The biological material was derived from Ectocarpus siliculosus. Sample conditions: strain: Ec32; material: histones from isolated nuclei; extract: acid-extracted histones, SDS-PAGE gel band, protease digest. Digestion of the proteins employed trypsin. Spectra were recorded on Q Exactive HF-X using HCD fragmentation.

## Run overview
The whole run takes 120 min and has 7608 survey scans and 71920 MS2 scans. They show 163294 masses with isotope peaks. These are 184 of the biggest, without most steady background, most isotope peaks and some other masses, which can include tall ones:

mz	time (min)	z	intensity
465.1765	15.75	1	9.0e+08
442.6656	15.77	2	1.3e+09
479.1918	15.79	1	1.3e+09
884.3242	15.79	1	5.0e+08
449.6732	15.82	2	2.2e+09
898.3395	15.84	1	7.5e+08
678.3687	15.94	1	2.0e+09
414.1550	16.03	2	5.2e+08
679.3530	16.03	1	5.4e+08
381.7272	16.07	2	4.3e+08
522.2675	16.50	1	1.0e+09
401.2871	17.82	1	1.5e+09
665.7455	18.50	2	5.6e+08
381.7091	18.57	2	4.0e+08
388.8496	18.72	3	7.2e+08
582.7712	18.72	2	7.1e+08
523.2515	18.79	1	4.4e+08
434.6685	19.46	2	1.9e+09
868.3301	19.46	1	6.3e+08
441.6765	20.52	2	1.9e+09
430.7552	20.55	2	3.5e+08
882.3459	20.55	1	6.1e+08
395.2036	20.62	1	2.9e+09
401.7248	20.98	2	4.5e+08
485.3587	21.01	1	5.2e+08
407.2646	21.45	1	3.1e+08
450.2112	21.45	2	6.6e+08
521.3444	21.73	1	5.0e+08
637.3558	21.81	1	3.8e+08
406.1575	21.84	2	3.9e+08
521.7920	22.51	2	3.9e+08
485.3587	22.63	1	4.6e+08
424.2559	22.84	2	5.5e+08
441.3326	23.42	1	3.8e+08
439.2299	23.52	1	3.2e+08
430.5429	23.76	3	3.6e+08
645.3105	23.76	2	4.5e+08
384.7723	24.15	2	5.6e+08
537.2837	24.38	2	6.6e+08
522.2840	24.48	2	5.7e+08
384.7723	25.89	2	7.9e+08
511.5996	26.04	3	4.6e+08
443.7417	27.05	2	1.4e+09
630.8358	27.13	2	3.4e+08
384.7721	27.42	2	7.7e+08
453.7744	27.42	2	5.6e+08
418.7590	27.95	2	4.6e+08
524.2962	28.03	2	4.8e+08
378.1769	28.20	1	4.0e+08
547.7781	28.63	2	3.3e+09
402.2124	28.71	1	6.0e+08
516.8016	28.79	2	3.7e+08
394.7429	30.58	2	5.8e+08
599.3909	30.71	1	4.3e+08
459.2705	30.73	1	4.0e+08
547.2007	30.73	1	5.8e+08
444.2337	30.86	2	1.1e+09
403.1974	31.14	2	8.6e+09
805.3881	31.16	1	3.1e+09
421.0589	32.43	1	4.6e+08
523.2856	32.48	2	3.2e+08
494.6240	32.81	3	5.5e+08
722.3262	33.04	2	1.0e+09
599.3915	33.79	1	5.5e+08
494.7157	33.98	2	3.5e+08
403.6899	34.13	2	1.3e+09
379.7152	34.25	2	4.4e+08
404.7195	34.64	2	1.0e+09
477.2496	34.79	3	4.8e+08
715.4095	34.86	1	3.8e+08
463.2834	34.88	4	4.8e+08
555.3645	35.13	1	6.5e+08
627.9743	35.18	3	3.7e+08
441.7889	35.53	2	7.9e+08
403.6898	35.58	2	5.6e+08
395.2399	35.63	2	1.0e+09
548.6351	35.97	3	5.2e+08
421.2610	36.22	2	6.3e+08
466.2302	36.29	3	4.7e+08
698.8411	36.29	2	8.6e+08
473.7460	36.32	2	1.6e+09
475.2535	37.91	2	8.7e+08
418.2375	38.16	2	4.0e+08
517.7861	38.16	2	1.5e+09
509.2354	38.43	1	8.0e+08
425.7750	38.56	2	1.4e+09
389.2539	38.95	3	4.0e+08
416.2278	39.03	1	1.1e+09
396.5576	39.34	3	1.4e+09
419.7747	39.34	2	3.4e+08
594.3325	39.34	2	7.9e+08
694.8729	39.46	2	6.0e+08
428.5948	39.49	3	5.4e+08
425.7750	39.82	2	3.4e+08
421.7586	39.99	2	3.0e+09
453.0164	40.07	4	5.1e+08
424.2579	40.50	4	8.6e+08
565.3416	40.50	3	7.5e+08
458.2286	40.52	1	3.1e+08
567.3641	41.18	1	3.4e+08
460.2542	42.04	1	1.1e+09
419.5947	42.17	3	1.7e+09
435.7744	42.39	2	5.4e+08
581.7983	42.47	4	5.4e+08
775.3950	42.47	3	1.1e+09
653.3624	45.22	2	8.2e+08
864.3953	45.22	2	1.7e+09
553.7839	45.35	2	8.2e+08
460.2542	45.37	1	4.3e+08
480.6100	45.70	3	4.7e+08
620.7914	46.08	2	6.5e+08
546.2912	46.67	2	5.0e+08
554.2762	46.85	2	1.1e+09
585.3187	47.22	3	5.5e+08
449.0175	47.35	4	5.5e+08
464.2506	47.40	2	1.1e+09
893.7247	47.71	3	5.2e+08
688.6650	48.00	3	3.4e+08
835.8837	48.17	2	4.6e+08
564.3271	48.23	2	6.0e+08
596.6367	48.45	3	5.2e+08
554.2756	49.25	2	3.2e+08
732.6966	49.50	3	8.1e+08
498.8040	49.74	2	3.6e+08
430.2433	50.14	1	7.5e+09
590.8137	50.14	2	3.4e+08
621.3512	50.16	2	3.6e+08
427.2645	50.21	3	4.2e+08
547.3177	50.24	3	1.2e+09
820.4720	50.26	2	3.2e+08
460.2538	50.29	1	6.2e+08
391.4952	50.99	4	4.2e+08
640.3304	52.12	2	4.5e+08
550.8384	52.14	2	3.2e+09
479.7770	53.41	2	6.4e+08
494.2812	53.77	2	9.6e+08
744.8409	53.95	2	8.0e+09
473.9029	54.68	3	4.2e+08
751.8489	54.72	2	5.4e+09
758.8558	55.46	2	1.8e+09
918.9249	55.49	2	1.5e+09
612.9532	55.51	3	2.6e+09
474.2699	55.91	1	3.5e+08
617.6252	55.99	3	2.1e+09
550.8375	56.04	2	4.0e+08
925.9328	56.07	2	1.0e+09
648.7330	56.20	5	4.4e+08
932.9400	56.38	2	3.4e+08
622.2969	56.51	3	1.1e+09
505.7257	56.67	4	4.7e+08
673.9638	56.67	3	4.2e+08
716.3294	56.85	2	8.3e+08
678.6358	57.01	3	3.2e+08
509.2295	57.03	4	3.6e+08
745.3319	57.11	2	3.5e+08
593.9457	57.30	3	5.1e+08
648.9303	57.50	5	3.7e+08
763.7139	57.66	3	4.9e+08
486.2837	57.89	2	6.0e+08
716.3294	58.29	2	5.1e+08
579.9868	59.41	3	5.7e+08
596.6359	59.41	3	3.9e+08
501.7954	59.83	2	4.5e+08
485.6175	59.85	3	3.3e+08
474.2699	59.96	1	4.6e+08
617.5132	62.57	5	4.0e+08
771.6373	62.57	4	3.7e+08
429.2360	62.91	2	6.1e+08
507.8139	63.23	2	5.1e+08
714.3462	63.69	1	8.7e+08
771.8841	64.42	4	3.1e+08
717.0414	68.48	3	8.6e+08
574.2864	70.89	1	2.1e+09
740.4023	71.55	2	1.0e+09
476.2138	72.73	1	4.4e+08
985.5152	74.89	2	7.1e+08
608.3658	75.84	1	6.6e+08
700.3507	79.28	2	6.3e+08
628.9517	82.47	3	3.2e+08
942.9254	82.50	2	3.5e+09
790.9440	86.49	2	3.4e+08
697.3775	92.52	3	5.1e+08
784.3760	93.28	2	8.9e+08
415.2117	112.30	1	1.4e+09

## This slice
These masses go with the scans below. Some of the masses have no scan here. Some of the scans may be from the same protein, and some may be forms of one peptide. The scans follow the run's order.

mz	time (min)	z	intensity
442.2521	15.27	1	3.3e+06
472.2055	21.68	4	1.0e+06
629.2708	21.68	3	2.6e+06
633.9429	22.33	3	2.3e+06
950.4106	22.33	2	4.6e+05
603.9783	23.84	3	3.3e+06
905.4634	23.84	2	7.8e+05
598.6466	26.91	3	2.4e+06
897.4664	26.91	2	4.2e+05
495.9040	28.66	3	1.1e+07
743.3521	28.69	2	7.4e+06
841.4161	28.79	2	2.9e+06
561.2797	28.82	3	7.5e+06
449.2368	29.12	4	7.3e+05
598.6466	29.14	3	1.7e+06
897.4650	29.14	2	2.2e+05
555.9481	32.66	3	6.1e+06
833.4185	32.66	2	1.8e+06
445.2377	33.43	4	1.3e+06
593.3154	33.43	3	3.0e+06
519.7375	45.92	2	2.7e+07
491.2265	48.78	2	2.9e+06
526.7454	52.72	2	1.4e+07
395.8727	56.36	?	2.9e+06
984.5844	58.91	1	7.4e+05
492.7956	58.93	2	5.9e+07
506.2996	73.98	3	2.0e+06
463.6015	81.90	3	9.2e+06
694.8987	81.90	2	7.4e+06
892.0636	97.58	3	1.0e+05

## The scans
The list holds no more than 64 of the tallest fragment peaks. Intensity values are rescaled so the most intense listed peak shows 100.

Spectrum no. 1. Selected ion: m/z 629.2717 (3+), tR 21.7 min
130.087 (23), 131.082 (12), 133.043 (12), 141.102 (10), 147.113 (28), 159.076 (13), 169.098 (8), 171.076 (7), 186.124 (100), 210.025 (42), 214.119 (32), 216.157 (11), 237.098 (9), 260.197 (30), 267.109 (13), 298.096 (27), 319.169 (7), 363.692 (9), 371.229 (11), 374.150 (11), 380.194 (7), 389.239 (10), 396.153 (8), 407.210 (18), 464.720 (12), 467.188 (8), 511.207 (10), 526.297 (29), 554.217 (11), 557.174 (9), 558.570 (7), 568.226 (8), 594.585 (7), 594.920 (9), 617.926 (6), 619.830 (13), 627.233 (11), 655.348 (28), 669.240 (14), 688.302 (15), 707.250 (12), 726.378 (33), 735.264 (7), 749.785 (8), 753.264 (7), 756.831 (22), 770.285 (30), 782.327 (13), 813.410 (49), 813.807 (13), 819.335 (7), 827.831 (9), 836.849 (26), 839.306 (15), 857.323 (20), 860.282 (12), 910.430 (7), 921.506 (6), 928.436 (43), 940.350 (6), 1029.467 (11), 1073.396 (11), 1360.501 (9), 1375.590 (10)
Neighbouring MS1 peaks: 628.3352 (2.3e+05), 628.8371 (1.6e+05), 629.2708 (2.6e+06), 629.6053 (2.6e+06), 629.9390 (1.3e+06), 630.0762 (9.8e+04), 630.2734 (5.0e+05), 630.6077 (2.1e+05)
Peak labels: y1 +K 147.113, y2 +I 260.197, y3 +E 389.239, y4 +H 526.297, y5 +E 655.348, y6 +A 726.378, y6^2 363.692, y7 +S 813.410, y7^2 407.210, y8 +D 928.436, y8^2 464.720, y13 1375.590, y13^2 688.302, y14^2 +H 756.831, y15^2 +C[Carbamidomethyl] 836.849, b2 +NV 214.119, b3 +C[Carbamidomethyl] 374.150, b4 +H 511.207, b5 +G 568.226, b7 +SD 770.285, b8 +S 857.323, b10 +TD 1073.396, b13 +SAE 1360.501, b15^2 +HE 813.807, y1-NH3 130.087, y3-H2O 371.229, y5-H2O^2 319.169, y8-H2O 910.430, y15-H2O^2 827.831, b7-NH3 753.264, b8-H2O 839.306, b9-H2O 940.350, a2 186.124, int. SA-CO 131.082, int. SA 159.076, int. EH 267.109, int. C[Carbamidomethyl]H 298.096, int. HEI 380.194, int. EHE 396.153, int. AEHE 467.188, immonium C(cam) 133.043
Proposed peptide: NVC[Carbamidomethyl]HGSDSTDSAEHEIK - firm, 99%
Source protein: nucleoside-diphosphate kinase (Esi_0039_0135, D7G016)

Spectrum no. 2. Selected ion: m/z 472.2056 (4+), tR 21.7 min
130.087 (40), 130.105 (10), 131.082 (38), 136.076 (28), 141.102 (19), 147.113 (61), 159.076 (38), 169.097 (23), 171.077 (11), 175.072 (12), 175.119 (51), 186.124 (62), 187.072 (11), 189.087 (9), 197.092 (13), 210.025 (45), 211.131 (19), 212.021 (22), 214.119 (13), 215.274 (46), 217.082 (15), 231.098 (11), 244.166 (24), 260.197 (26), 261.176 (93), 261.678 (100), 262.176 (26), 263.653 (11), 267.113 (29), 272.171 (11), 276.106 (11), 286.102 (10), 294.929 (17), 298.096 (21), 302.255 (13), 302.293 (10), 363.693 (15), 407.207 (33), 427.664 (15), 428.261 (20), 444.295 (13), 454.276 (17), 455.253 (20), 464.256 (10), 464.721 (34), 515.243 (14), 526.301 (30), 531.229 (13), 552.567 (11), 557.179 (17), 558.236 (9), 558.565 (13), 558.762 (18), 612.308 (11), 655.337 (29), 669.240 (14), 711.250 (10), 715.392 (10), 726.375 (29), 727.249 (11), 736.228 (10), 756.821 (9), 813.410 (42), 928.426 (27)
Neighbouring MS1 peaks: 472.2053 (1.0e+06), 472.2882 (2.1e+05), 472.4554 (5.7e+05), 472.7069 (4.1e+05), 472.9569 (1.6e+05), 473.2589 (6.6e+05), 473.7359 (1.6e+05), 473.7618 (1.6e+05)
The same neutral mass as scan 1, in a different charge state and at about the same time. Shared peaks include that scan's y5, y6, y6^2, y7, y7^2, y8, y8^2 and y14^2.
Peak labels: y1 +K 147.113, y2 +I 260.197, y4 +HE 526.301, y4^2 263.653, y5 +E 655.337, y6 +A 726.375, y6^2 363.693, y7 +S 813.410, y7^2 407.207, y8 +D 928.426, y8^2 464.721, y9^2 +T 515.243, y10^2 +S 558.762, y14^2 756.821, y15^3 +C[Carbamidomethyl] 558.236, b2 +NV 214.119, y1-NH3 130.087, b2-NH3 197.092, b5-NH3^2 276.106, a2 186.124, y15^3+i 558.565
Proposed peptide: NVC[Carbamidomethyl]HGSDSTDSAEHEIK - firm, 99%
Source protein: nucleoside-diphosphate kinase (Esi_0039_0135, D7G016)

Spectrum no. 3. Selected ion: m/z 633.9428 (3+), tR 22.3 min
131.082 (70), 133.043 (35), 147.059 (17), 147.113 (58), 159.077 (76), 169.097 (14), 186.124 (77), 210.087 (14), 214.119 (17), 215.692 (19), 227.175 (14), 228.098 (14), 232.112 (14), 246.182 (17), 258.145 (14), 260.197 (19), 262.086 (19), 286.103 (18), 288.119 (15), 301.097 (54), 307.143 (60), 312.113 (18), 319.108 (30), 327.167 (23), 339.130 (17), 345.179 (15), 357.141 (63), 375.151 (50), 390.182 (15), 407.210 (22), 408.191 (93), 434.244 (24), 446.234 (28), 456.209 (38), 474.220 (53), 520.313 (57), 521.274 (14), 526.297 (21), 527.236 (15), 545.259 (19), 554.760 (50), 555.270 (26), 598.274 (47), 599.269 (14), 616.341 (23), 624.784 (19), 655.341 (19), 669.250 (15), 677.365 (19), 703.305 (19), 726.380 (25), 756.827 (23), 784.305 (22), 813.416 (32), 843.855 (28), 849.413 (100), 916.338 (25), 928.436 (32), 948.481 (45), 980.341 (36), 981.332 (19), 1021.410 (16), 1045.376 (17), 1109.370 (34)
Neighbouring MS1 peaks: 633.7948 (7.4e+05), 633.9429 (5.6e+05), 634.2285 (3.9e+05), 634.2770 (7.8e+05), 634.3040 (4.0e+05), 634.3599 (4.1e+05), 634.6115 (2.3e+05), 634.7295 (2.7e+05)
Against scan 2, this peptide measures about 14.01 Da heavier. Recurring here: scan 2's y2, y4, y5, y6, y7, y7^2, y8 and y14^2.
Peak labels: y1 +K 147.113, y2 +I 260.197, y4 +HE 526.297, y5 +E 655.341, y6 +A 726.380, y7 +S 813.416, y7^2 407.210, y8 +D 928.436, y14^2 756.827, y15^2 +C[Propionamide] 843.855, b2 +NV 214.119, b7 784.305, y8-NH3^2 456.209, a2 186.124, int. SAE 288.119, int. TDSA 375.151
Proposed peptide: NVC[Propionamide]HGSDSTDSAEHEIK - good, 90%
Source protein: nucleoside-diphosphate kinase (Esi_0039_0135, D7G016)

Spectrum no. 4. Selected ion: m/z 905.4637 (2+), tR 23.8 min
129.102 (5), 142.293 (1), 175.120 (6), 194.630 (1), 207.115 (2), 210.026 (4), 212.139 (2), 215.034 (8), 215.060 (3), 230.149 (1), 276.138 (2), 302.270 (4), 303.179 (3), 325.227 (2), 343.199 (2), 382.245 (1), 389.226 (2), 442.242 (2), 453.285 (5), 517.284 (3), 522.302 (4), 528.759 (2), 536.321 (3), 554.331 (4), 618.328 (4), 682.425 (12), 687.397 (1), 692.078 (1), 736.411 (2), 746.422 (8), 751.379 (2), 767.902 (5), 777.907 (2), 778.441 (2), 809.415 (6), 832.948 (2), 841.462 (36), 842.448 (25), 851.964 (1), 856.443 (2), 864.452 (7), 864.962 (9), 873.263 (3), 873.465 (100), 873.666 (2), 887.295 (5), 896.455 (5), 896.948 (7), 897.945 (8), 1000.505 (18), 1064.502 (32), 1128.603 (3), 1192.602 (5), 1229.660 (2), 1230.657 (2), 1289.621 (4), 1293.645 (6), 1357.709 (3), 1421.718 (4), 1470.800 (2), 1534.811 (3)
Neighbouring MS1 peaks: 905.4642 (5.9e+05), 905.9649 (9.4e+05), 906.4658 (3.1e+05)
Peak labels: y1 +R 175.120, y7 751.379, y10 +PSE 1064.502, y11 +K 1192.602, y12 +T 1293.645, y14 +GA 1421.718, y15 +L 1534.811, y15^2 767.902, b2 +KM[Oxidation] 276.138, b3 +L 389.226, b5 +GA 517.284, b6 +T 618.328, b7 +K 746.422, y10-CH4SO 1000.505, y11-CH4SO 1128.603, y12-CH4SO 1229.660, y14-CH4SO 1357.709, y15-CH4SO 1470.800, b2-CH4SO 212.139, b3-CH4SO 325.227, b4-CH4SO 382.245, b5-CH4SO 453.285, b6-CH4SO 554.331, b7-CH4SO 682.425, b16-H2O^2 809.415, parent-CH4SO^2 873.465, parent-H2O^2 896.455, parent-NH3^2 896.948, int. LGAT 343.199, y12-CH4SO+i 1230.657
Proposed peptide: KM[Oxidation]LGATKPSESAM[Oxidation]GTIR - good, 90%
Source protein: nucleoside-diphosphate kinase (Esi_0039_0135, D7G016)

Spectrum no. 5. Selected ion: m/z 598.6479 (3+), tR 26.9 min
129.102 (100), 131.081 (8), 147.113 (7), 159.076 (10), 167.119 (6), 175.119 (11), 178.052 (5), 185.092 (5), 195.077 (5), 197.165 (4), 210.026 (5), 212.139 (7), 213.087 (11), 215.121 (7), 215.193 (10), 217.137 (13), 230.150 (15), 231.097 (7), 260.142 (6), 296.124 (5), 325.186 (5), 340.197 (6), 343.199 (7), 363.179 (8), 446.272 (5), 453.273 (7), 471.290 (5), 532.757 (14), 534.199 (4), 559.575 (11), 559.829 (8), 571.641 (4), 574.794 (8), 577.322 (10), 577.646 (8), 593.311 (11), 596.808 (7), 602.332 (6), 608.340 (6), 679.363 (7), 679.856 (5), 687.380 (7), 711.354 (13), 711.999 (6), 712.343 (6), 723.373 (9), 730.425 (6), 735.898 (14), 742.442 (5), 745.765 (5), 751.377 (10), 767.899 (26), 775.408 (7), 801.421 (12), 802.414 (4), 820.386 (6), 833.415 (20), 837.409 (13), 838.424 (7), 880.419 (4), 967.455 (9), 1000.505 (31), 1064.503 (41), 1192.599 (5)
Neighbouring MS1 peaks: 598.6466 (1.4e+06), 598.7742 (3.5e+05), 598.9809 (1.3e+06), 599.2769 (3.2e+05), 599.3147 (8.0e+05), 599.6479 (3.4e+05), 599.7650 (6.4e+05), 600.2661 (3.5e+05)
Compared with scan 4, this peptide measures about 15.99 Da lighter. The peaks in common include scan 4's y1, y7, y10, y11 and y15^2. Shifted by that mass: that scan's b2 to 260.142, b6 to 602.332, b7 to 730.425.
Peak labels: y1 +R 175.119, y4 +GTI 446.272, y5 +M[Oxidation] 593.311, y7 +SA 751.377, y8 +E 880.419, y9 +S 967.455, y10 +P 1064.503, y10^2 532.757, y11 +K 1192.599, y11^2 596.808, y14^2 +GAT 711.354, y15^2 +L 767.899, y16^2 +M 833.415, b2 +KM 260.142, b6 602.332, b7 +K 730.425, y7-CH4SO 687.380, y10-CH4SO 1000.505, y15-CH4SO^2 735.898, y16-CH4SO^2 801.421, int. LGAT 343.199
Proposed peptide: KMLGATKPSESAM[Oxidation]GTIR - firm, 99%
Source protein: nucleoside-diphosphate kinase (Esi_0039_0135, D7G016)

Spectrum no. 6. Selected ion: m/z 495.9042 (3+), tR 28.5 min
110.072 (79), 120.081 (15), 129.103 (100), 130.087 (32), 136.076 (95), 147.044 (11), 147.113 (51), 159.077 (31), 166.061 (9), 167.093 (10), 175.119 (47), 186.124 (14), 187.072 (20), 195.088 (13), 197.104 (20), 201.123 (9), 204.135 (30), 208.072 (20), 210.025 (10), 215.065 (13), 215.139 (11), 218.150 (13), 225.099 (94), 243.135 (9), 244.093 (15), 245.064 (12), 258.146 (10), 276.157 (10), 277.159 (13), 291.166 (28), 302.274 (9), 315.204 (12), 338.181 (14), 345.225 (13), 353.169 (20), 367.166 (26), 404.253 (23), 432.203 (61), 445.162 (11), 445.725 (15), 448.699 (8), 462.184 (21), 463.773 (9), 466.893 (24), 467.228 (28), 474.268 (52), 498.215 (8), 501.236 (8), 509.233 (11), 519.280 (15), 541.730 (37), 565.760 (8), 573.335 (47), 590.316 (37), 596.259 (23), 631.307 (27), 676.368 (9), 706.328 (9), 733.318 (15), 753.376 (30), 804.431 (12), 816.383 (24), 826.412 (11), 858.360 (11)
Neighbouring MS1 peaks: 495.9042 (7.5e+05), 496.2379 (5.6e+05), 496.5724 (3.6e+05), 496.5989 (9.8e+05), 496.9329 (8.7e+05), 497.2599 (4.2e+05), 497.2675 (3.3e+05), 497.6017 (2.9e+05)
Peak labels: y1 +K 147.113, y2 +G 204.135, y3 +S 291.166, y4 +L 404.253, y5 +D 519.280, y6 +A 590.316, y7 +Y 753.376, y8^2 +H 445.725, y11^2 +LEE 631.307, y12^3 +H 466.893, b2 +SH 225.099, b3 +L 338.181, b4 +E 467.228, b5 +E 596.259, b6 +H 733.318, b6^2 367.166, b7^2 +Y 448.699, b9^2 +AD 541.730, y1-H2O 129.103, y1-NH3 130.087, y2-H2O 186.124, y9-H2O^2 501.236, y10-H2O^2 565.760, a2 197.104, int. AD-CO 159.077, int. AD 187.072, int. LS 201.123, int. LE-CO 215.139, int. LE 243.135, int. LSG 258.146, int. HLEE 509.233, immonium H 110.072, immonium Y 136.076
Proposed peptide: SHLEEHYADLSGK - firm, 99%
Source protein: nucleoside-diphosphate kinase (Esi_0039_0135, D7G016)
Probably mixed in: TKGEAGTGNVVEAVR, 3+, precursor 496.60. Ions: y1 175.119, y3 345.225, y4 474.268, y5 573.335, b9 816.383

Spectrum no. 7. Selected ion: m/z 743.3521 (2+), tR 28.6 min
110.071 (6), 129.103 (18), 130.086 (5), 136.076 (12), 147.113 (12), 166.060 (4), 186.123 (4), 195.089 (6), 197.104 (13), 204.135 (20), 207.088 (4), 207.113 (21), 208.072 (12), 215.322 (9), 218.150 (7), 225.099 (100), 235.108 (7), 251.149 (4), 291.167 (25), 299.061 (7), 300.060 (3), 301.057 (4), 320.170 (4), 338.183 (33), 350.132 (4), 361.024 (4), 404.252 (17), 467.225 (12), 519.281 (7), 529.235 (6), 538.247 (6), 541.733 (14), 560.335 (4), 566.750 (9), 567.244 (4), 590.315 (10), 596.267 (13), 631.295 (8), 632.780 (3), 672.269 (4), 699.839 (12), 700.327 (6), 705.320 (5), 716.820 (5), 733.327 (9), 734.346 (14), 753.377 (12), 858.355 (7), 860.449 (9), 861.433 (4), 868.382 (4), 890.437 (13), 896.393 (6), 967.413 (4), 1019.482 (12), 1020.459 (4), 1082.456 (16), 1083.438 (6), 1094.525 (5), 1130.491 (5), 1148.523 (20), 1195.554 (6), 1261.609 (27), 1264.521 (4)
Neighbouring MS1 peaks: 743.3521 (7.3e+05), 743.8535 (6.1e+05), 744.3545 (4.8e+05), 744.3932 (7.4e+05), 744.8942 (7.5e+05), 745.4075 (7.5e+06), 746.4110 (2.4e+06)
Same neutral mass as scan 6, in a different charge state and at about the same time. Recurring here: that scan's b9^2, y1, y2, y3, y4, y5, y6 and y7.
Peak labels: y1 +K 147.113, y2 +G 204.135, y3 +S 291.167, y4 +L 404.252, y5 +D 519.281, y6 +A 590.315, y7 +Y 753.377, y8 +H 890.437, y9 +E 1019.482, y10 +E 1148.523, y11 +L 1261.609, y12^2 +H 699.839, b2 +SH 225.099, b3 +L 338.183, b4 +E 467.225, b5 +E 596.267, b6 +H 733.327, b7 +Y 896.393, b9 +AD 1082.456, b9^2 541.733, y1-H2O 129.103, y1-NH3 130.086, y2-H2O 186.123, b2-H2O 207.088, b3-H2O 320.170, b11-H2O^2 632.780, a2 197.104, parent-H2O^2 734.346, int. YA-CO 207.113, int. YA 235.108, int. HL 251.149, immonium H 110.071, immonium Y 136.076
Proposed peptide: SHLEEHYADLSGK - firm, 99%
Source protein: nucleoside-diphosphate kinase (Esi_0039_0135, D7G016)

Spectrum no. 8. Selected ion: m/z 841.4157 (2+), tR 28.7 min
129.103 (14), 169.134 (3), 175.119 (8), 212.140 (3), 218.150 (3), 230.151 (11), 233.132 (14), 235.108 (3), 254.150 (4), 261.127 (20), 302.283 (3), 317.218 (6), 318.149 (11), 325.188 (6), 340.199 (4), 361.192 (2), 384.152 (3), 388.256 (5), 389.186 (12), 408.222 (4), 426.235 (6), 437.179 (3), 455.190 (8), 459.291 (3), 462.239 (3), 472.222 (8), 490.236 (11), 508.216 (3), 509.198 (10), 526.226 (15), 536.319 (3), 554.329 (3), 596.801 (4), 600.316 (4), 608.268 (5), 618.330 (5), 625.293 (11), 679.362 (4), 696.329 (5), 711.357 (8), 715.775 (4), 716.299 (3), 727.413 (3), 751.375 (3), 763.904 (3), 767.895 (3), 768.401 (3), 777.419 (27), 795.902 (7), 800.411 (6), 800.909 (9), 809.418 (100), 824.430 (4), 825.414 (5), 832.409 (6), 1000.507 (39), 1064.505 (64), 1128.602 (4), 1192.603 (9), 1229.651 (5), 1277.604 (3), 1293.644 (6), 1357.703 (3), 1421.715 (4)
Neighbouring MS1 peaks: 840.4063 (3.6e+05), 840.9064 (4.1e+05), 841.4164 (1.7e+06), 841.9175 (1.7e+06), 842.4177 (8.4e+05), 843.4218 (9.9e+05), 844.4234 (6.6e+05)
Against scan 5, this peptide measures about 112.11 Da lighter. The peaks in common include scan 5's y1, y7, y10, y11, y11^2, y14^2 and y15^2. Moved by the same mass: scan 5's b6 to 490.236 (b5 here), b7 to 618.330 (b6 here).
Peak labels: y1 +R 175.119, y7 751.375, y10 +PSE 1064.505, y11 +K 1192.603, y11^2 596.801, y12 +T 1293.644, y14 +GA 1421.715, y14^2 711.357, y15^2 +L 767.895, b2 +M[Oxidation]L 261.127, b3 +G 318.149, b4 +A 389.186, b5 +T 490.236, b6 +K 618.330, y10-CH4SO 1000.507, y11-CH4SO 1128.602, y12-CH4SO 1229.651, y14-CH4SO 1357.703, y14-CH4SO^2 679.362, b3-CH4SO 254.150, b4-CH4SO 325.188, b5-CH4SO 426.235, b5-H2O 472.222, b6-CH4SO 554.329, b6-H2O 600.316, a2 233.132, a4 361.192, a5 462.239, parent-CH4SO^2 809.418, parent-H2O^2 832.409, y15^2+i 768.401
Proposed peptide: M[Oxidation]LGATKPSESAM[Oxidation]GTIR - firm, 99%
Source protein: nucleoside-diphosphate kinase (Esi_0039_0135, D7G016)

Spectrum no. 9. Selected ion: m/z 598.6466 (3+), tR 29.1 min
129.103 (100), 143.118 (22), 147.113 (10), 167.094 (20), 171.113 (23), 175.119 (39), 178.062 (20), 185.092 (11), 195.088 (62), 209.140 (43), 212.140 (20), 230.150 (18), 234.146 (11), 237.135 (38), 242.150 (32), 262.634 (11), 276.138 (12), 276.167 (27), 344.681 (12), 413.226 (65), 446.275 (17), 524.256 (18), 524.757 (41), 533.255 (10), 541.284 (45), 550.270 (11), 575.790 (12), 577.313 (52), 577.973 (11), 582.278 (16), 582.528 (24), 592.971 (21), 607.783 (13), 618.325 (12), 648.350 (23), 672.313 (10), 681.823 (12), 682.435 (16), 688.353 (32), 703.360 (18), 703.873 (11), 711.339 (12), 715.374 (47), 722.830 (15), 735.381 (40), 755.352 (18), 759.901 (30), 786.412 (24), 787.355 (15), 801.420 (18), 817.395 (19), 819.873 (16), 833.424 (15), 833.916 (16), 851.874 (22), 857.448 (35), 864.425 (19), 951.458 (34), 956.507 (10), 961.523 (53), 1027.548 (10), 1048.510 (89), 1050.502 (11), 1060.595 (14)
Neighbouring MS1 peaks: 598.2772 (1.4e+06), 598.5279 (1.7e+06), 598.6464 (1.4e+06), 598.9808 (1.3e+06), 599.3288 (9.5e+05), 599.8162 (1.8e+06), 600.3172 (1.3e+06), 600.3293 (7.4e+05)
The same precursor as scan 5, but 2 min later. A modification may sit on another residue here, which would move the fragments between the two sites. Recurring here: that scan's y1, y4 and y16^2.
Peak labels: y1 +R 175.119, y4 +GTI 446.275, y5 +M 577.313, y6 +A 648.350, y7 +S 735.381, y8 +E 864.425, y9 +S 951.458, y10 +P 1048.510, y10^2 524.757, y14^2 703.360, y15^2 +L 759.901, y16^2 +M[Oxidation] 833.424, b2 +KM[Oxidation] 276.138, b6 618.325, y16-CH4SO^2 801.420, b2-CH4SO 212.140, parent-NH3^3 592.971, int. LGA 242.150
Proposed peptide: KM[Oxidation]LGATKPSESAMGTIR - firm, 99%
Source protein: nucleoside-diphosphate kinase (Esi_0039_0135, D7G016)

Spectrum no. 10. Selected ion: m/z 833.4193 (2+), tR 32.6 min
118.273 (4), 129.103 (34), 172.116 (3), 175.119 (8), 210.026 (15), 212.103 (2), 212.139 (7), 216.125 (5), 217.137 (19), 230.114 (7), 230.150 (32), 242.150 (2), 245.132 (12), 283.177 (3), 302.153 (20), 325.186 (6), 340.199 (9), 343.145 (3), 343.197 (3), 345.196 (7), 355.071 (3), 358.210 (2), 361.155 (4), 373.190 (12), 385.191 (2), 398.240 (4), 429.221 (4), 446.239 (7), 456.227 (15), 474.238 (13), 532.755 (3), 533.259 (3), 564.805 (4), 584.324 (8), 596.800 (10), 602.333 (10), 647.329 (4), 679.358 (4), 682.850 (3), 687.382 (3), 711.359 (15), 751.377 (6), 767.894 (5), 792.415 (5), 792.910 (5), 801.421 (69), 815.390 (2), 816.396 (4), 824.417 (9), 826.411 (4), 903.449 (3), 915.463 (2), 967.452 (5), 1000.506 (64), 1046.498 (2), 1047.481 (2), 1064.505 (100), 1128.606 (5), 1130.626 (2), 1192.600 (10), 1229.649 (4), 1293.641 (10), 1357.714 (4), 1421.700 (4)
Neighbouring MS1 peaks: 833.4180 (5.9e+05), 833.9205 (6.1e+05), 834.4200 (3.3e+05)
Relative to scan 8, the neutral mass is about 15.99 Da lighter. Recurring here: scan 8's y7, y10, y11, y11^2, y12, y14, y14^2 and y15^2. Shifted by that mass: that scan's b2 to 245.132, b3 to 302.153, b4 to 373.190, b5 to 474.238, b6 to 602.333.
Peak labels: y1 +R 175.119, y7 751.377, y9 +SE 967.452, y10 +P 1064.505, y10^2 532.755, y11 +K 1192.600, y11^2 596.800, y12 +T 1293.641, y12^2 647.329, y13^2 +A 682.850, y14 +G 1421.700, y14^2 711.359, y15^2 +L 767.894, b2 +ML 245.132, b3 +G 302.153, b4 +A 373.190, b5 +T 474.238, b6 +K 602.333, b9 +PSE 915.463, y7-CH4SO 687.382, y9-CH4SO 903.449, y10-CH4SO 1000.506, y10-H2O 1046.498, y10-NH3 1047.481, y11-CH4SO 1128.606, y11-CH4SO^2 564.805, y12-CH4SO 1229.649, y14-CH4SO 1357.714, y14-CH4SO^2 679.358, b5-H2O 456.227, b6-H2O 584.324, a2 217.137, a4 345.196, parent-CH4SO^2 801.421, parent-H2O^2 824.417, int. GAT-H2O 212.103, int. TK-H2O 212.139, int. GAT 230.114, int. TK 230.150, int. LGA 242.150, int. LGAT 343.197, int. GATK 358.210, int. ATKP 398.240, y10^2+i 533.259
Proposed peptide: MLGATKPSESAM[Oxidation]GTIR - firm, 99%
Source protein: nucleoside-diphosphate kinase (Esi_0039_0135, D7G016)

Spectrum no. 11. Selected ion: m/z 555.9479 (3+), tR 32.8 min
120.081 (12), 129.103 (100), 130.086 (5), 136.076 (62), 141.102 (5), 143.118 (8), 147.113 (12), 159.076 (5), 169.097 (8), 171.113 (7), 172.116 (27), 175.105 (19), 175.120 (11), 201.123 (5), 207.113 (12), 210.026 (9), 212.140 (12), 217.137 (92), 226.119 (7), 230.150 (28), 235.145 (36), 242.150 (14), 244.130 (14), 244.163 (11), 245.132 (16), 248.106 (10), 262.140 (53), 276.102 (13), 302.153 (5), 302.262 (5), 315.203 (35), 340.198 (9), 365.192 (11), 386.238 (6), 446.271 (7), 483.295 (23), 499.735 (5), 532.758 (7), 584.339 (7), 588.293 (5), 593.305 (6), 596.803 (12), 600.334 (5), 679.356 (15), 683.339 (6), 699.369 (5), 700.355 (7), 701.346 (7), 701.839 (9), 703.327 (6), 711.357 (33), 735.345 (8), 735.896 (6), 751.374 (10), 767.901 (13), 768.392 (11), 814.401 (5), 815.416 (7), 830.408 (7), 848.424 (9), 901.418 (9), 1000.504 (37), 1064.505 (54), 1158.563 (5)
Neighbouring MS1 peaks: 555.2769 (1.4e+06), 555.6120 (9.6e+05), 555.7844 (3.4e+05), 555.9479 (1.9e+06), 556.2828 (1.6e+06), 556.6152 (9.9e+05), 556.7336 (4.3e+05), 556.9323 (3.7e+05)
Same neutral mass as scan 10, at another charge and at about the same time. The peaks in common include that scan's b3, y1, y7, y10, y10^2, y11^2, y14^2 and y15^2.
Peak labels: y1 +R 175.120, y4 +GTI 446.271, y5 +M[Oxidation] 593.305, y7 +SA 751.374, y10 +PSE 1064.505, y10^2 532.758, y11^2 +K 596.803, y14^2 +GAT 711.357, y15^2 +L 767.901, b2 +ML 245.132, b3 +G 302.153, y10-CH4SO 1000.504, y11-NH3^2 588.293, y14-CH4SO^2 679.356, y15-CH4SO^2 735.896, a2 217.137, int. LGA 242.150, int. AM[Oxidation]G 276.102
Proposed peptide: MLGATKPSESAM[Oxidation]GTIR - firm, 99%
Source protein: nucleoside-diphosphate kinase (Esi_0039_0135, D7G016)

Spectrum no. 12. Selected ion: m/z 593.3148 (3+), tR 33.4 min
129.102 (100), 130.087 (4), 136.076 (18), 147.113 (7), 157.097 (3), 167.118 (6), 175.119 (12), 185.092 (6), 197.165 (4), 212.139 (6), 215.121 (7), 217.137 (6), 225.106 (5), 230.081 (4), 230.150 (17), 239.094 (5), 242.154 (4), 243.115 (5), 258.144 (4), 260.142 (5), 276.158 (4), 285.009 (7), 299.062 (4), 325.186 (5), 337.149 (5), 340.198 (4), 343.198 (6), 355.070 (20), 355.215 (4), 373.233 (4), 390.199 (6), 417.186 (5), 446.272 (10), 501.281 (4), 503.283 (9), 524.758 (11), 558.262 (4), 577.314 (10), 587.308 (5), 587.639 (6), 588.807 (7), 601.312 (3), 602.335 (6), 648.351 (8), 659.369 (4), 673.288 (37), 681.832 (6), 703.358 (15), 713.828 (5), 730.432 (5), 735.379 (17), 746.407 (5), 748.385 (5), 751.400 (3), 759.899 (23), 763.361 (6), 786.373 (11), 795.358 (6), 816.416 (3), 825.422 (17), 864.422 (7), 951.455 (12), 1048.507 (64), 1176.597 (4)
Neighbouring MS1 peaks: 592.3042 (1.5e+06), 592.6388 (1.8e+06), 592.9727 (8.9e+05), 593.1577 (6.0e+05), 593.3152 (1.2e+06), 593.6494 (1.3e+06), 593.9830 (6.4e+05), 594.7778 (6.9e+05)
Relative to scan 9, this peptide measures about 16.00 Da lighter. Recurring here: scan 9's y6, y7, y8, y9, y10, y10^2, y14^2 and y15^2. Shifted by that mass, divided by the ion's charge: that scan's b2 to 260.142, b6 to 602.335, y16^2 to 825.422.
Peak labels: y1 +R 175.119, y4 +GTI 446.272, y5 +M 577.314, y6 +A 648.351, y7 +S 735.379, y8 +E 864.422, y9 +S 951.455, y10 +P 1048.507, y10^2 524.758, y11 +K 1176.597, y11^2 588.807, y14^2 +GAT 703.358, y15^2 +L 759.899, y16^2 +M 825.422, b2 +KM 260.142, b3 +L 373.233, b5 +GA 501.281, b6 +T 602.335, b7 +K 730.432, b12^2 601.312, y16-H2O^2 816.416, b2-NH3 243.115, b3-H2O 355.215, parent-H2O^3 587.308, parent-NH3^3 587.639, int. PS-CO 157.097, int. PS 185.092, int. TK-H2O 212.139, int. TK 230.150, int. LGAT 343.198
Proposed peptide: KMLGATKPSESAMGTIR - firm, 99%
Source protein: nucleoside-diphosphate kinase (Esi_0039_0135, D7G016)

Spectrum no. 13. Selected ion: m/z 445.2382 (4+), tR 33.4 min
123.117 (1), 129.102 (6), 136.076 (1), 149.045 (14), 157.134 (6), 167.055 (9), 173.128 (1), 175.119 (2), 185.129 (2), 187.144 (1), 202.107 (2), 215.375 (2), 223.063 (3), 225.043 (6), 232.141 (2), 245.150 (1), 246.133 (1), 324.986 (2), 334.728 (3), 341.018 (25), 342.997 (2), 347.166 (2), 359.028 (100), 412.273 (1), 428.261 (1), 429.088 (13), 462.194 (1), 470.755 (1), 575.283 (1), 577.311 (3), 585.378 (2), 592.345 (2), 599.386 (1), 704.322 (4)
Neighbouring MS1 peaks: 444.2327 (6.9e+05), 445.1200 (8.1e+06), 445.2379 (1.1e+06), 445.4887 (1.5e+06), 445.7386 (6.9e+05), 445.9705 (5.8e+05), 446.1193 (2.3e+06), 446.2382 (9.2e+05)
Peak labels: y1 +R 175.119, y5 577.311, y4-H2O 428.261
Proposed peptide: KMLGATKPSESAMGTIR - tentative, 60%
Source protein: nucleoside-diphosphate kinase (Esi_0039_0135, D7G016), if the peptide is right

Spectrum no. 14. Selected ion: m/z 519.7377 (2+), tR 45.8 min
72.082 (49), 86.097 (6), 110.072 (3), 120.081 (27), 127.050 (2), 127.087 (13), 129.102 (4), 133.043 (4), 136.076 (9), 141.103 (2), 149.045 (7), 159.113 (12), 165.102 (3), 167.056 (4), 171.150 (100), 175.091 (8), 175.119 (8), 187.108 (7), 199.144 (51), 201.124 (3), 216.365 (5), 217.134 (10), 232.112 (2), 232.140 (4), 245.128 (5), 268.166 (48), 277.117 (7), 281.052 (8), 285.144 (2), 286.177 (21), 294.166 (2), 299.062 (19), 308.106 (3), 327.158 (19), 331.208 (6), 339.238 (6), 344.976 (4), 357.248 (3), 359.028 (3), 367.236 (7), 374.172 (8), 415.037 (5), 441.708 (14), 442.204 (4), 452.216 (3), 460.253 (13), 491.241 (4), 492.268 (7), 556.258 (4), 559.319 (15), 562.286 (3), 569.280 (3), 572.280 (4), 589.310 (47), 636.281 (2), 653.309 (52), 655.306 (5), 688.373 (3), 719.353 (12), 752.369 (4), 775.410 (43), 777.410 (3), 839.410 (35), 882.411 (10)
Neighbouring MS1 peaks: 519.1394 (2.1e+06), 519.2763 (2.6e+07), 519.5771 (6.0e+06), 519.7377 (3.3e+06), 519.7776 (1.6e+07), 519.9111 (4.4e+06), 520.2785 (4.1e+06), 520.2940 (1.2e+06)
Peak labels: y1 +R 175.119, y2 +G 232.140, y3 +V 331.208, y4 +E 460.253, y5 +V 559.319, y6 +C[Carbamidomethyl] 719.353, immonium V 72.082, immonium F 120.081, immonium C(cam) 133.043
Proposed peptide: GDFC[Carbamidomethyl]VEVGR - firm, 99%
Source protein: nucleoside-diphosphate kinase (Esi_0039_0135, D7G016)
Probably mixed in: VVSVPSM[Oxidation]FR, 2+, precursor 519.28. Ions: b2 199.144, b3 286.177, y4 556.258, y5 653.309, y7 839.410

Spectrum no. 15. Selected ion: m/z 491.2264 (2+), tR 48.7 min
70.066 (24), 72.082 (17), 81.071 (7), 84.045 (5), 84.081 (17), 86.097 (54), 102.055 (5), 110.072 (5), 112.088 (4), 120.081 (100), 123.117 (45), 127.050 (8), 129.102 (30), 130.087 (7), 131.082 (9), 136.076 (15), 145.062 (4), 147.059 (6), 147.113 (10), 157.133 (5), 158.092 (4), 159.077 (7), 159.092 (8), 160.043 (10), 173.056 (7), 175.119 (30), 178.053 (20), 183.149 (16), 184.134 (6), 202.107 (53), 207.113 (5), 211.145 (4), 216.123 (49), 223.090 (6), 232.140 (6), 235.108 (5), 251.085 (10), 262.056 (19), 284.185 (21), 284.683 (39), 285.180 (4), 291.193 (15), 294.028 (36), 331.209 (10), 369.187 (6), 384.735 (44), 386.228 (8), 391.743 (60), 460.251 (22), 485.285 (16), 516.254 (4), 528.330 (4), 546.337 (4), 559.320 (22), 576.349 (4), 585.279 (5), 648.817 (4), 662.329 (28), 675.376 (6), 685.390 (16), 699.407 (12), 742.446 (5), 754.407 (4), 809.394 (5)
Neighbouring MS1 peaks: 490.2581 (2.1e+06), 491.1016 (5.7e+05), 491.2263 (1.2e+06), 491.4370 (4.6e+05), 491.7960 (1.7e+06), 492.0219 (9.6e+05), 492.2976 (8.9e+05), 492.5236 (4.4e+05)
Relative to scan 14, this peptide measures about 57.02 Da lighter. Shared peaks include scan 14's y1, y2, y3, y4 and y5. Moved by the same mass: scan 14's y6 to 662.329.
Peak labels: y1 +R 175.119, y2 +G 232.140, y3 +V 331.209, y4 +E 460.251, y5 +V 559.320, y6 +C 662.329, y7 +F 809.394, b2 +GD 173.056, y1-NH3 158.092, a2 145.062, immonium V 72.082, immonium E-H2O 84.045, immonium E 102.055, immonium R-NH3 112.088, immonium F 120.081
Proposed peptide: GDFCVEVGR - firm, 99%
Source protein: nucleoside-diphosphate kinase (Esi_0039_0135, D7G016)

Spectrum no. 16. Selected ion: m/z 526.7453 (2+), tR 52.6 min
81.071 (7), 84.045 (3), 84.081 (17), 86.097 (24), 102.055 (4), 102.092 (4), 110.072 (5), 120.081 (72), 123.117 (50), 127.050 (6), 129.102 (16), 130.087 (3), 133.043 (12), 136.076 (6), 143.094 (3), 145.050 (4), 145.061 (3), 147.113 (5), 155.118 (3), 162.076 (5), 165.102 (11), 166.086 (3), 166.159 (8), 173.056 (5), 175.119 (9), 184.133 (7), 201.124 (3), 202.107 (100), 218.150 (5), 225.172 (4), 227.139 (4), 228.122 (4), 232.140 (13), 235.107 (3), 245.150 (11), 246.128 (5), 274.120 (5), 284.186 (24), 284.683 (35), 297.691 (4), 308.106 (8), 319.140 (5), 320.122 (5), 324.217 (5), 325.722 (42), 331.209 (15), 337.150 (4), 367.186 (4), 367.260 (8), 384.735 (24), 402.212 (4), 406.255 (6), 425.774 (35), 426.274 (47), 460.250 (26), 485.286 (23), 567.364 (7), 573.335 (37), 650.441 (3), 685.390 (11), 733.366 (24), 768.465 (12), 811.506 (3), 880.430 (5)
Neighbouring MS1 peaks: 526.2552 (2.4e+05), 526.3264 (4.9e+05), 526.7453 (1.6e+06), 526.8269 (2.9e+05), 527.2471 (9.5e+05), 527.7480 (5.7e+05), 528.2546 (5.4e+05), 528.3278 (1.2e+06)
Peak labels: none
Proposed peptide: unassigned

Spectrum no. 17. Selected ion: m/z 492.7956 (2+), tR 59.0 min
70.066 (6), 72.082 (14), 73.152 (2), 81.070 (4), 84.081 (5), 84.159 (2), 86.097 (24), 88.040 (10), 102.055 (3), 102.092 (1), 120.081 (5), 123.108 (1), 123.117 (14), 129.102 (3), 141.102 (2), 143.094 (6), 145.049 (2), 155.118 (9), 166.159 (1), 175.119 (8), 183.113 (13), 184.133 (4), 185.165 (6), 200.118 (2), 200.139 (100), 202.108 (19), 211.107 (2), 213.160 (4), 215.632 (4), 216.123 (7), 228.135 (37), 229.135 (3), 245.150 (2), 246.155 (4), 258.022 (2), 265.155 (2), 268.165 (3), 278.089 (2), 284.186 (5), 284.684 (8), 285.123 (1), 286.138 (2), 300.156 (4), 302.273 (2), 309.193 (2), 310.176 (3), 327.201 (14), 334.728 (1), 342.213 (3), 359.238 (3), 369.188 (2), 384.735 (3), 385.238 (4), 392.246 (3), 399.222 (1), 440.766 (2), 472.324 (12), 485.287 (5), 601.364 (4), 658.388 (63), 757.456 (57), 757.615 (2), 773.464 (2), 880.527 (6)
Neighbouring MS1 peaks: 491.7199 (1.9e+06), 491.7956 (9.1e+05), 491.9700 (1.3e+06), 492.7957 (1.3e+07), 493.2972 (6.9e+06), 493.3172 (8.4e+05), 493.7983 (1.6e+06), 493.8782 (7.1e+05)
Peak labels: y1 +R 175.119, y2 +A 246.155, y3 +I 359.238, y4 +I 472.324, y5 +E 601.364, y6 +G 658.388, y7 +V 757.456, b2 +NL 228.135, b3 +V 327.201, y3-NH3 342.213, b2-NH3 211.107, b3-H2O 309.193, b3-NH3 310.176, a2 200.139, int. LV-CO 185.165, int. LV 213.160, int. VGE 286.138, int. GEI 300.156, int. LVGE 399.222, immonium V 72.082, immonium L/I 86.097, immonium E 102.055
Proposed peptide: NLVGEIIAR - firm, 99%
Source protein: nucleoside-diphosphate kinase (Esi_0039_0135, D7G016)

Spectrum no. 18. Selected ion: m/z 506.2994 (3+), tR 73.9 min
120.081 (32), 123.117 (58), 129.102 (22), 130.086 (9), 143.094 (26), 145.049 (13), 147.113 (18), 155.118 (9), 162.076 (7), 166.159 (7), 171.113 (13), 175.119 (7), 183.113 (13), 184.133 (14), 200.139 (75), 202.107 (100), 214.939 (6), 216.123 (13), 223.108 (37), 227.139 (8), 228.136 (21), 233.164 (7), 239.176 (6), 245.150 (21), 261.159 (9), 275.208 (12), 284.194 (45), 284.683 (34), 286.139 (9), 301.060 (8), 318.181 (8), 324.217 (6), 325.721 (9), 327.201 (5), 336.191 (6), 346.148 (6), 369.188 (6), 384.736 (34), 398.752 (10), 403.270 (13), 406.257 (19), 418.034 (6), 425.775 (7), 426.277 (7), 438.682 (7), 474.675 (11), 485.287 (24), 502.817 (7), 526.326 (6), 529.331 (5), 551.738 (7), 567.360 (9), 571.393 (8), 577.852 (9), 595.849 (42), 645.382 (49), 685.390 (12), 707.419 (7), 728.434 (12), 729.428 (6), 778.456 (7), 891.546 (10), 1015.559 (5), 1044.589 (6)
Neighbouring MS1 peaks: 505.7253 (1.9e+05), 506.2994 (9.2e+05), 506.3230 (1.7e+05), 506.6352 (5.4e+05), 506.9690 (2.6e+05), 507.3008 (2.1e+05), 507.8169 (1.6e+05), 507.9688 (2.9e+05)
Against scan 17, the neutral mass is about 532.30 Da heavier. Shared peaks include that scan's b2 and b3. Shifted by that mass: that scan's y1 to 707.419 (y5 here), y2 to 778.456 (y6 here), y3 to 891.546 (y7 here).
Peak labels: y1 +K 147.113, y2 +K 275.208, y5 +RFE 707.419, y6 +A 778.456, y7 +I 891.546, y8^2 +I 502.817, y10^2 +GE 595.849, y11^2 +V 645.382, b2 +NL 228.136, b3 +V 327.201, y1-H2O 129.102, y1-NH3 130.086, a2 200.139, int. VGE 286.139, immonium F 120.081
Proposed peptide: NLVGEIIARFEKK - firm, 99%
Source protein: nucleoside-diphosphate kinase (Esi_0039_0135, D7G016)

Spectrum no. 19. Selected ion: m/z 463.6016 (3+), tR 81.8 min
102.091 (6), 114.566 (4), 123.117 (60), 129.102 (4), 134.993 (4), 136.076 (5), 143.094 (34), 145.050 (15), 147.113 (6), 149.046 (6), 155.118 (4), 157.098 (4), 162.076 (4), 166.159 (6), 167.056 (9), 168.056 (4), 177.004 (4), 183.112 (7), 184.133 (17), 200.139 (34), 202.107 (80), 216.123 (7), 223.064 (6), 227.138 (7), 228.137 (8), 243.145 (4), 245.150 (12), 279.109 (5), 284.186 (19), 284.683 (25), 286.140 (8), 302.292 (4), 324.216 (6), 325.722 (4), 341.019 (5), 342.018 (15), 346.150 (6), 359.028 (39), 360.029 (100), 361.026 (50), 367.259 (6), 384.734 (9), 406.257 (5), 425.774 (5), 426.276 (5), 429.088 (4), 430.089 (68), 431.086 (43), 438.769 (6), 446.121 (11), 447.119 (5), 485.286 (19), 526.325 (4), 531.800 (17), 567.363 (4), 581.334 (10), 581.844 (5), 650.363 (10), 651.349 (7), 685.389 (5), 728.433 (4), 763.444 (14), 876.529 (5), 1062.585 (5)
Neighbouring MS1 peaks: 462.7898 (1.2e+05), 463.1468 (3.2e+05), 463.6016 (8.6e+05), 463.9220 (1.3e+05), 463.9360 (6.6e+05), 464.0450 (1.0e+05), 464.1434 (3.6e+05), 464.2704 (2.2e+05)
Relative to scan 18, this peptide measures about 128.09 Da lighter. The peaks in common include scan 18's b2 and y1. Shifted by that mass, divided by the ion's charge: that scan's y6 to 650.363 (y5 here), y7 to 763.444 (y6 here), y8^2 to 438.769 (y7^2 here), y10^2 to 531.800 (y9^2 here), y11^2 to 581.334 (y10^2 here).
Peak labels: y1 +K 147.113, y5 650.363, y6 +I 763.444, y7 +I 876.529, y7^2 438.769, y9 +GE 1062.585, y9^2 531.800, y10^2 +V 581.334, b2 +NL 228.137, y1-H2O 129.102, a2 200.139
Proposed peptide: NLVGEIIARFEK - good, 90%
Source protein: nucleoside-diphosphate kinase (Esi_0039_0135, D7G016)

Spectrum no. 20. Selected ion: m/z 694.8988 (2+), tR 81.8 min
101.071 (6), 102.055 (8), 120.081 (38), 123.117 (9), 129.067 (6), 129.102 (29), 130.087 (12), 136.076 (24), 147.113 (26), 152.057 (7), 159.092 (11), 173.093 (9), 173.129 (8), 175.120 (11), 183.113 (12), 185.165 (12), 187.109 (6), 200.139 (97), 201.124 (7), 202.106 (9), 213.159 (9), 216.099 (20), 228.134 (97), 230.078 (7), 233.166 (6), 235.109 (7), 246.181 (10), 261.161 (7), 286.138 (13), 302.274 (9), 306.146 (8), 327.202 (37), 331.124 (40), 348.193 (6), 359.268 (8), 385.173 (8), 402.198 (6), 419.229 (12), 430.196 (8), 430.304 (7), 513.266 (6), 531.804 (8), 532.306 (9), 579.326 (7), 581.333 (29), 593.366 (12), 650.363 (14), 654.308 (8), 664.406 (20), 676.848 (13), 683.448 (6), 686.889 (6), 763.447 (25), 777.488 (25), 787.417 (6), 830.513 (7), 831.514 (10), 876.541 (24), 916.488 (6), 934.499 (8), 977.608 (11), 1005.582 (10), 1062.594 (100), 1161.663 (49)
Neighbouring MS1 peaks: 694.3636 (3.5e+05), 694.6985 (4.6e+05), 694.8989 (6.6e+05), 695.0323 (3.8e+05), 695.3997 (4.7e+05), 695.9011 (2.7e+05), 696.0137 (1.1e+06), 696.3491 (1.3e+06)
The same neutral mass as scan 19, at another charge and at about the same time. The peaks in common include scan 19's b2, y1, y5, y6, y9, y9^2 and y10^2.
Peak labels: y1 +K 147.113, y4 +RFE 579.326, y5 +A 650.363, y6 +I 763.447, y8 +EI 1005.582, y9 +G 1062.594, y9^2 531.804, y10 +V 1161.663, y10^2 581.333, b2 +NL 228.134, b3 +V 327.202, b5 +GE 513.266, y1-H2O 129.102, y1-NH3 130.087, a2 200.139, int. LV-CO 185.165, int. LV 213.159, int. VGE 286.138, immonium E 102.055, immonium F 120.081, y9^2+i 532.306
Proposed peptide: NLVGEIIARFEK - firm, 99%
Source protein: nucleoside-diphosphate kinase (Esi_0039_0135, D7G016)
Probably mixed in: TNDVAGDGTTTATVLAYAIVK, 3+, precursor 694.36. Ions: b2 216.099, y2 246.181, b3 331.124, y3 359.268, b4 430.196, y4 430.304, y5 593.366, y6 664.406, y7 777.488, y9 977.608

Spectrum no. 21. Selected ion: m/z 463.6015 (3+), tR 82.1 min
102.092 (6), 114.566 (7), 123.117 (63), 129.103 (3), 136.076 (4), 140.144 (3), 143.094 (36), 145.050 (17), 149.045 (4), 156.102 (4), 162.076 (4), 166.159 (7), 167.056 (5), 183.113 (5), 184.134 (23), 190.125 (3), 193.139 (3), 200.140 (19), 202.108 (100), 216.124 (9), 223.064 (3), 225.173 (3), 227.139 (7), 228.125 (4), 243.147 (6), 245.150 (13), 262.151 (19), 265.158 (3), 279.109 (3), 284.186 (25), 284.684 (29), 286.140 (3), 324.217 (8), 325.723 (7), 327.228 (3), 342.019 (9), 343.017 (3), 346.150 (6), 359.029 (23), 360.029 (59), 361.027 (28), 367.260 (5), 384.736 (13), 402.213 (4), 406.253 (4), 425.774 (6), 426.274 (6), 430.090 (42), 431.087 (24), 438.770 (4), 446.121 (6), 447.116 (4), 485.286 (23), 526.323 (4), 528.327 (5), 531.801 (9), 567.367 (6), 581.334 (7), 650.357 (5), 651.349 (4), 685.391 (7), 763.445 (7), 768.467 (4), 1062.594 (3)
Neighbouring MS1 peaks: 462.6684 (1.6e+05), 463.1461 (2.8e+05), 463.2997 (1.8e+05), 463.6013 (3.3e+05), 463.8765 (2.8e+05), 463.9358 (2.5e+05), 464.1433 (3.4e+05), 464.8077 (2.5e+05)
Same precursor as scan 19 and at about the same time. The peaks in common include that scan's y5, y6, y7^2, y9, y9^2 and y10^2.
Peak labels: y5 650.357, y6 +I 763.445, y7^2 +I 438.770, y9 +GE 1062.594, y9^2 531.801, y10^2 +V 581.334, y1-H2O 129.103, a2 200.140
Proposed peptide: NLVGEIIARFEK - good, 90%
Source protein: nucleoside-diphosphate kinase (Esi_0039_0135, D7G016)

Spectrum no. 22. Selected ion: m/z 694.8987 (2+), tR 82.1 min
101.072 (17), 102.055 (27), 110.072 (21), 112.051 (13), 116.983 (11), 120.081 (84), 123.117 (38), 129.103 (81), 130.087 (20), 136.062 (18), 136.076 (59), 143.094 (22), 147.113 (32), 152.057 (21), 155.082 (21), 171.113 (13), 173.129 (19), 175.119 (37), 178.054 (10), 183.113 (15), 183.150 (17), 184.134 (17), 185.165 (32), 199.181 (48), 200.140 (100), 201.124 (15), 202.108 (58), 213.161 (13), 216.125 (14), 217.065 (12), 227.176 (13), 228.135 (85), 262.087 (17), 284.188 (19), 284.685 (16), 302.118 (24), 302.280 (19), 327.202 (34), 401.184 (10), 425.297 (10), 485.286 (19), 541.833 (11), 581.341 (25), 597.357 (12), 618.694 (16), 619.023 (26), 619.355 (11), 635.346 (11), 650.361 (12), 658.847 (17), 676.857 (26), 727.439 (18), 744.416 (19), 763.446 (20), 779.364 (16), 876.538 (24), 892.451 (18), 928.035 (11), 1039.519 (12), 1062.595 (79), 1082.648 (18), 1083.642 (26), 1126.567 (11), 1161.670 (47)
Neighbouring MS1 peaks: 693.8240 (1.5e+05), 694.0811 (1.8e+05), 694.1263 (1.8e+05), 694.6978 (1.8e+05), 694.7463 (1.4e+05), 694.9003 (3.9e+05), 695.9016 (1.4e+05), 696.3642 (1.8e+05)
Same neutral mass as scan 19, in a different charge state and at about the same time. Shared peaks include that scan's b2, y1, y5, y6, y7, y9 and y10^2.
Peak labels: y1 +K 147.113, y5 650.361, y6 +I 763.446, y7 +I 876.538, y9 +GE 1062.595, y10 +V 1161.670, y10^2 581.341, b2 +NL 228.135, b3 +V 327.202, y1-H2O 129.103, y1-NH3 130.087, a2 200.140, immonium E 102.055, immonium F 120.081
Proposed peptide: NLVGEIIARFEK - firm, 99%
Source protein: nucleoside-diphosphate kinase (Esi_0039_0135, D7G016)

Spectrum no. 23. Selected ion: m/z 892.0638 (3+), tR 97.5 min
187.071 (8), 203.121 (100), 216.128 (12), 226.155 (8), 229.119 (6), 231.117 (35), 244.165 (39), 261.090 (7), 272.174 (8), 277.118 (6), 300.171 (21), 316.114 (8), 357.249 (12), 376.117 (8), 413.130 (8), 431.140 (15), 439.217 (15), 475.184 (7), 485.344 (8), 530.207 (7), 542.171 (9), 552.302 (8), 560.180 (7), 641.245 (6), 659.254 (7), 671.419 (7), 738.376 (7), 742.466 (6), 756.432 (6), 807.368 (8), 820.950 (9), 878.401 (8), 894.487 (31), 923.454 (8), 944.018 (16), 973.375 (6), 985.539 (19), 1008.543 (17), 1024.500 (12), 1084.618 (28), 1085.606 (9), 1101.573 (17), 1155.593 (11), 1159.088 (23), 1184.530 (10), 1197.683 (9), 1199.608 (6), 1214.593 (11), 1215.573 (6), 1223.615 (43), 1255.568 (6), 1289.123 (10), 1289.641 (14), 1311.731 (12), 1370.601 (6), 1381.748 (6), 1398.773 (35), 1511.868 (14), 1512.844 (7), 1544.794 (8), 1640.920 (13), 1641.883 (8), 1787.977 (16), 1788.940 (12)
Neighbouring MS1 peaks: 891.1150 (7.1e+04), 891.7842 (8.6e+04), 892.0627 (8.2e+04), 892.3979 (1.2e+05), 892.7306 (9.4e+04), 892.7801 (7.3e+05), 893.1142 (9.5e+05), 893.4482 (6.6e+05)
Peak labels: y3 +YEK 439.217, y4 +I 552.302, y5 +W 738.376, y7 +NA 923.454, y8 +T 1024.500, y9 +C[Carbamidomethyl] 1184.530, y10 +A 1255.568, y11 +D 1370.601, b2 +LW 300.171, a2 272.174
Proposed peptide: LWFPEGVC[Carbamidomethyl]EWDAC[Carbamidomethyl]TNAWIYEK - good, 90%
Source protein: nucleoside-diphosphate kinase (Esi_0039_0135, D7G016)
Probably mixed in: VMEDGEEVFELSNIVNEAWKLPK, 3+, precursor 892.78. Ions: b2 231.117, y2 244.165, y3 357.249, b4 475.184, y4 485.344, y5 671.419, y8 985.539, y10 1197.683, y11 1311.731

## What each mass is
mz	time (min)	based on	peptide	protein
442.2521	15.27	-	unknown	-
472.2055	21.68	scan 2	NVC[Carbamidomethyl]HGSDSTDSAEHEIK	nucleoside-diphosphate kinase (D7G016)
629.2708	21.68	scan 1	NVC[Carbamidomethyl]HGSDSTDSAEHEIK	nucleoside-diphosphate kinase (D7G016)
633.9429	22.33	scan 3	NVC[Propionamide]HGSDSTDSAEHEIK	nucleoside-diphosphate kinase (D7G016)
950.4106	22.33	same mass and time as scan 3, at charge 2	NVC[Propionamide]HGSDSTDSAEHEIK	nucleoside-diphosphate kinase (D7G016)
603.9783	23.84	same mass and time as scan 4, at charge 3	KM[Oxidation]LGATKPSESAM[Oxidation]GTIR	nucleoside-diphosphate kinase (D7G016)
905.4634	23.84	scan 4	KM[Oxidation]LGATKPSESAM[Oxidation]GTIR	nucleoside-diphosphate kinase (D7G016)
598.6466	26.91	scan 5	KMLGATKPSESAM[Oxidation]GTIR	nucleoside-diphosphate kinase (D7G016)
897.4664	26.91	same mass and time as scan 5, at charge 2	KMLGATKPSESAM[Oxidation]GTIR	nucleoside-diphosphate kinase (D7G016)
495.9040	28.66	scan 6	SHLEEHYADLSGK	nucleoside-diphosphate kinase (D7G016)
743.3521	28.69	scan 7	SHLEEHYADLSGK	nucleoside-diphosphate kinase (D7G016)
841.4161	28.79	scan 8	M[Oxidation]LGATKPSESAM[Oxidation]GTIR	nucleoside-diphosphate kinase (D7G016)
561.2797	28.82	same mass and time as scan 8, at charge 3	M[Oxidation]LGATKPSESAM[Oxidation]GTIR	nucleoside-diphosphate kinase (D7G016)
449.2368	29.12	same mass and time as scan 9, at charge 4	KM[Oxidation]LGATKPSESAMGTIR	nucleoside-diphosphate kinase (D7G016)
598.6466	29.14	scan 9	KM[Oxidation]LGATKPSESAMGTIR	nucleoside-diphosphate kinase (D7G016)
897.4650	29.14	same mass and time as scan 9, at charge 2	KM[Oxidation]LGATKPSESAMGTIR	nucleoside-diphosphate kinase (D7G016)
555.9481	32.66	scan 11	MLGATKPSESAM[Oxidation]GTIR	nucleoside-diphosphate kinase (D7G016)
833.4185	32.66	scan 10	MLGATKPSESAM[Oxidation]GTIR	nucleoside-diphosphate kinase (D7G016)
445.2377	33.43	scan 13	KMLGATKPSESAMGTIR (uncertain)	nucleoside-diphosphate kinase (D7G016), if the peptide is right
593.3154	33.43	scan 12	KMLGATKPSESAMGTIR	nucleoside-diphosphate kinase (D7G016)
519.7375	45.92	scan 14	GDFC[Carbamidomethyl]VEVGR	nucleoside-diphosphate kinase (D7G016)
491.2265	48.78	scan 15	GDFCVEVGR	nucleoside-diphosphate kinase (D7G016)
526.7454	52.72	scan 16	unknown	-
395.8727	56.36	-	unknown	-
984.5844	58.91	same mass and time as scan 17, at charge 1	NLVGEIIAR	nucleoside-diphosphate kinase (D7G016)
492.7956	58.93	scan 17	NLVGEIIAR	nucleoside-diphosphate kinase (D7G016)
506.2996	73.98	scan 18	NLVGEIIARFEKK	nucleoside-diphosphate kinase (D7G016)
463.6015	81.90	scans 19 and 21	NLVGEIIARFEK	nucleoside-diphosphate kinase (D7G016)
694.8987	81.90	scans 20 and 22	NLVGEIIARFEK	nucleoside-diphosphate kinase (D7G016)
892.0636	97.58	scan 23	LWFPEGVC[Carbamidomethyl]EWDAC[Carbamidomethyl]TNAWIYEK	nucleoside-diphosphate kinase (D7G016)

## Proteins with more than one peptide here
- Scans 1, 2, 3, 4, 5, 6, 7, 8, 9, 10, 11, 12, 14, 15, 17, 18, 19, 20, 21, 22 and 23: 9 peptides of nucleoside-diphosphate kinase (Esi_0039_0135, D7G016). These scans cover residues 10-22, 37-49 and 80-143 of its 143 residues. Scan 13 may belong here too.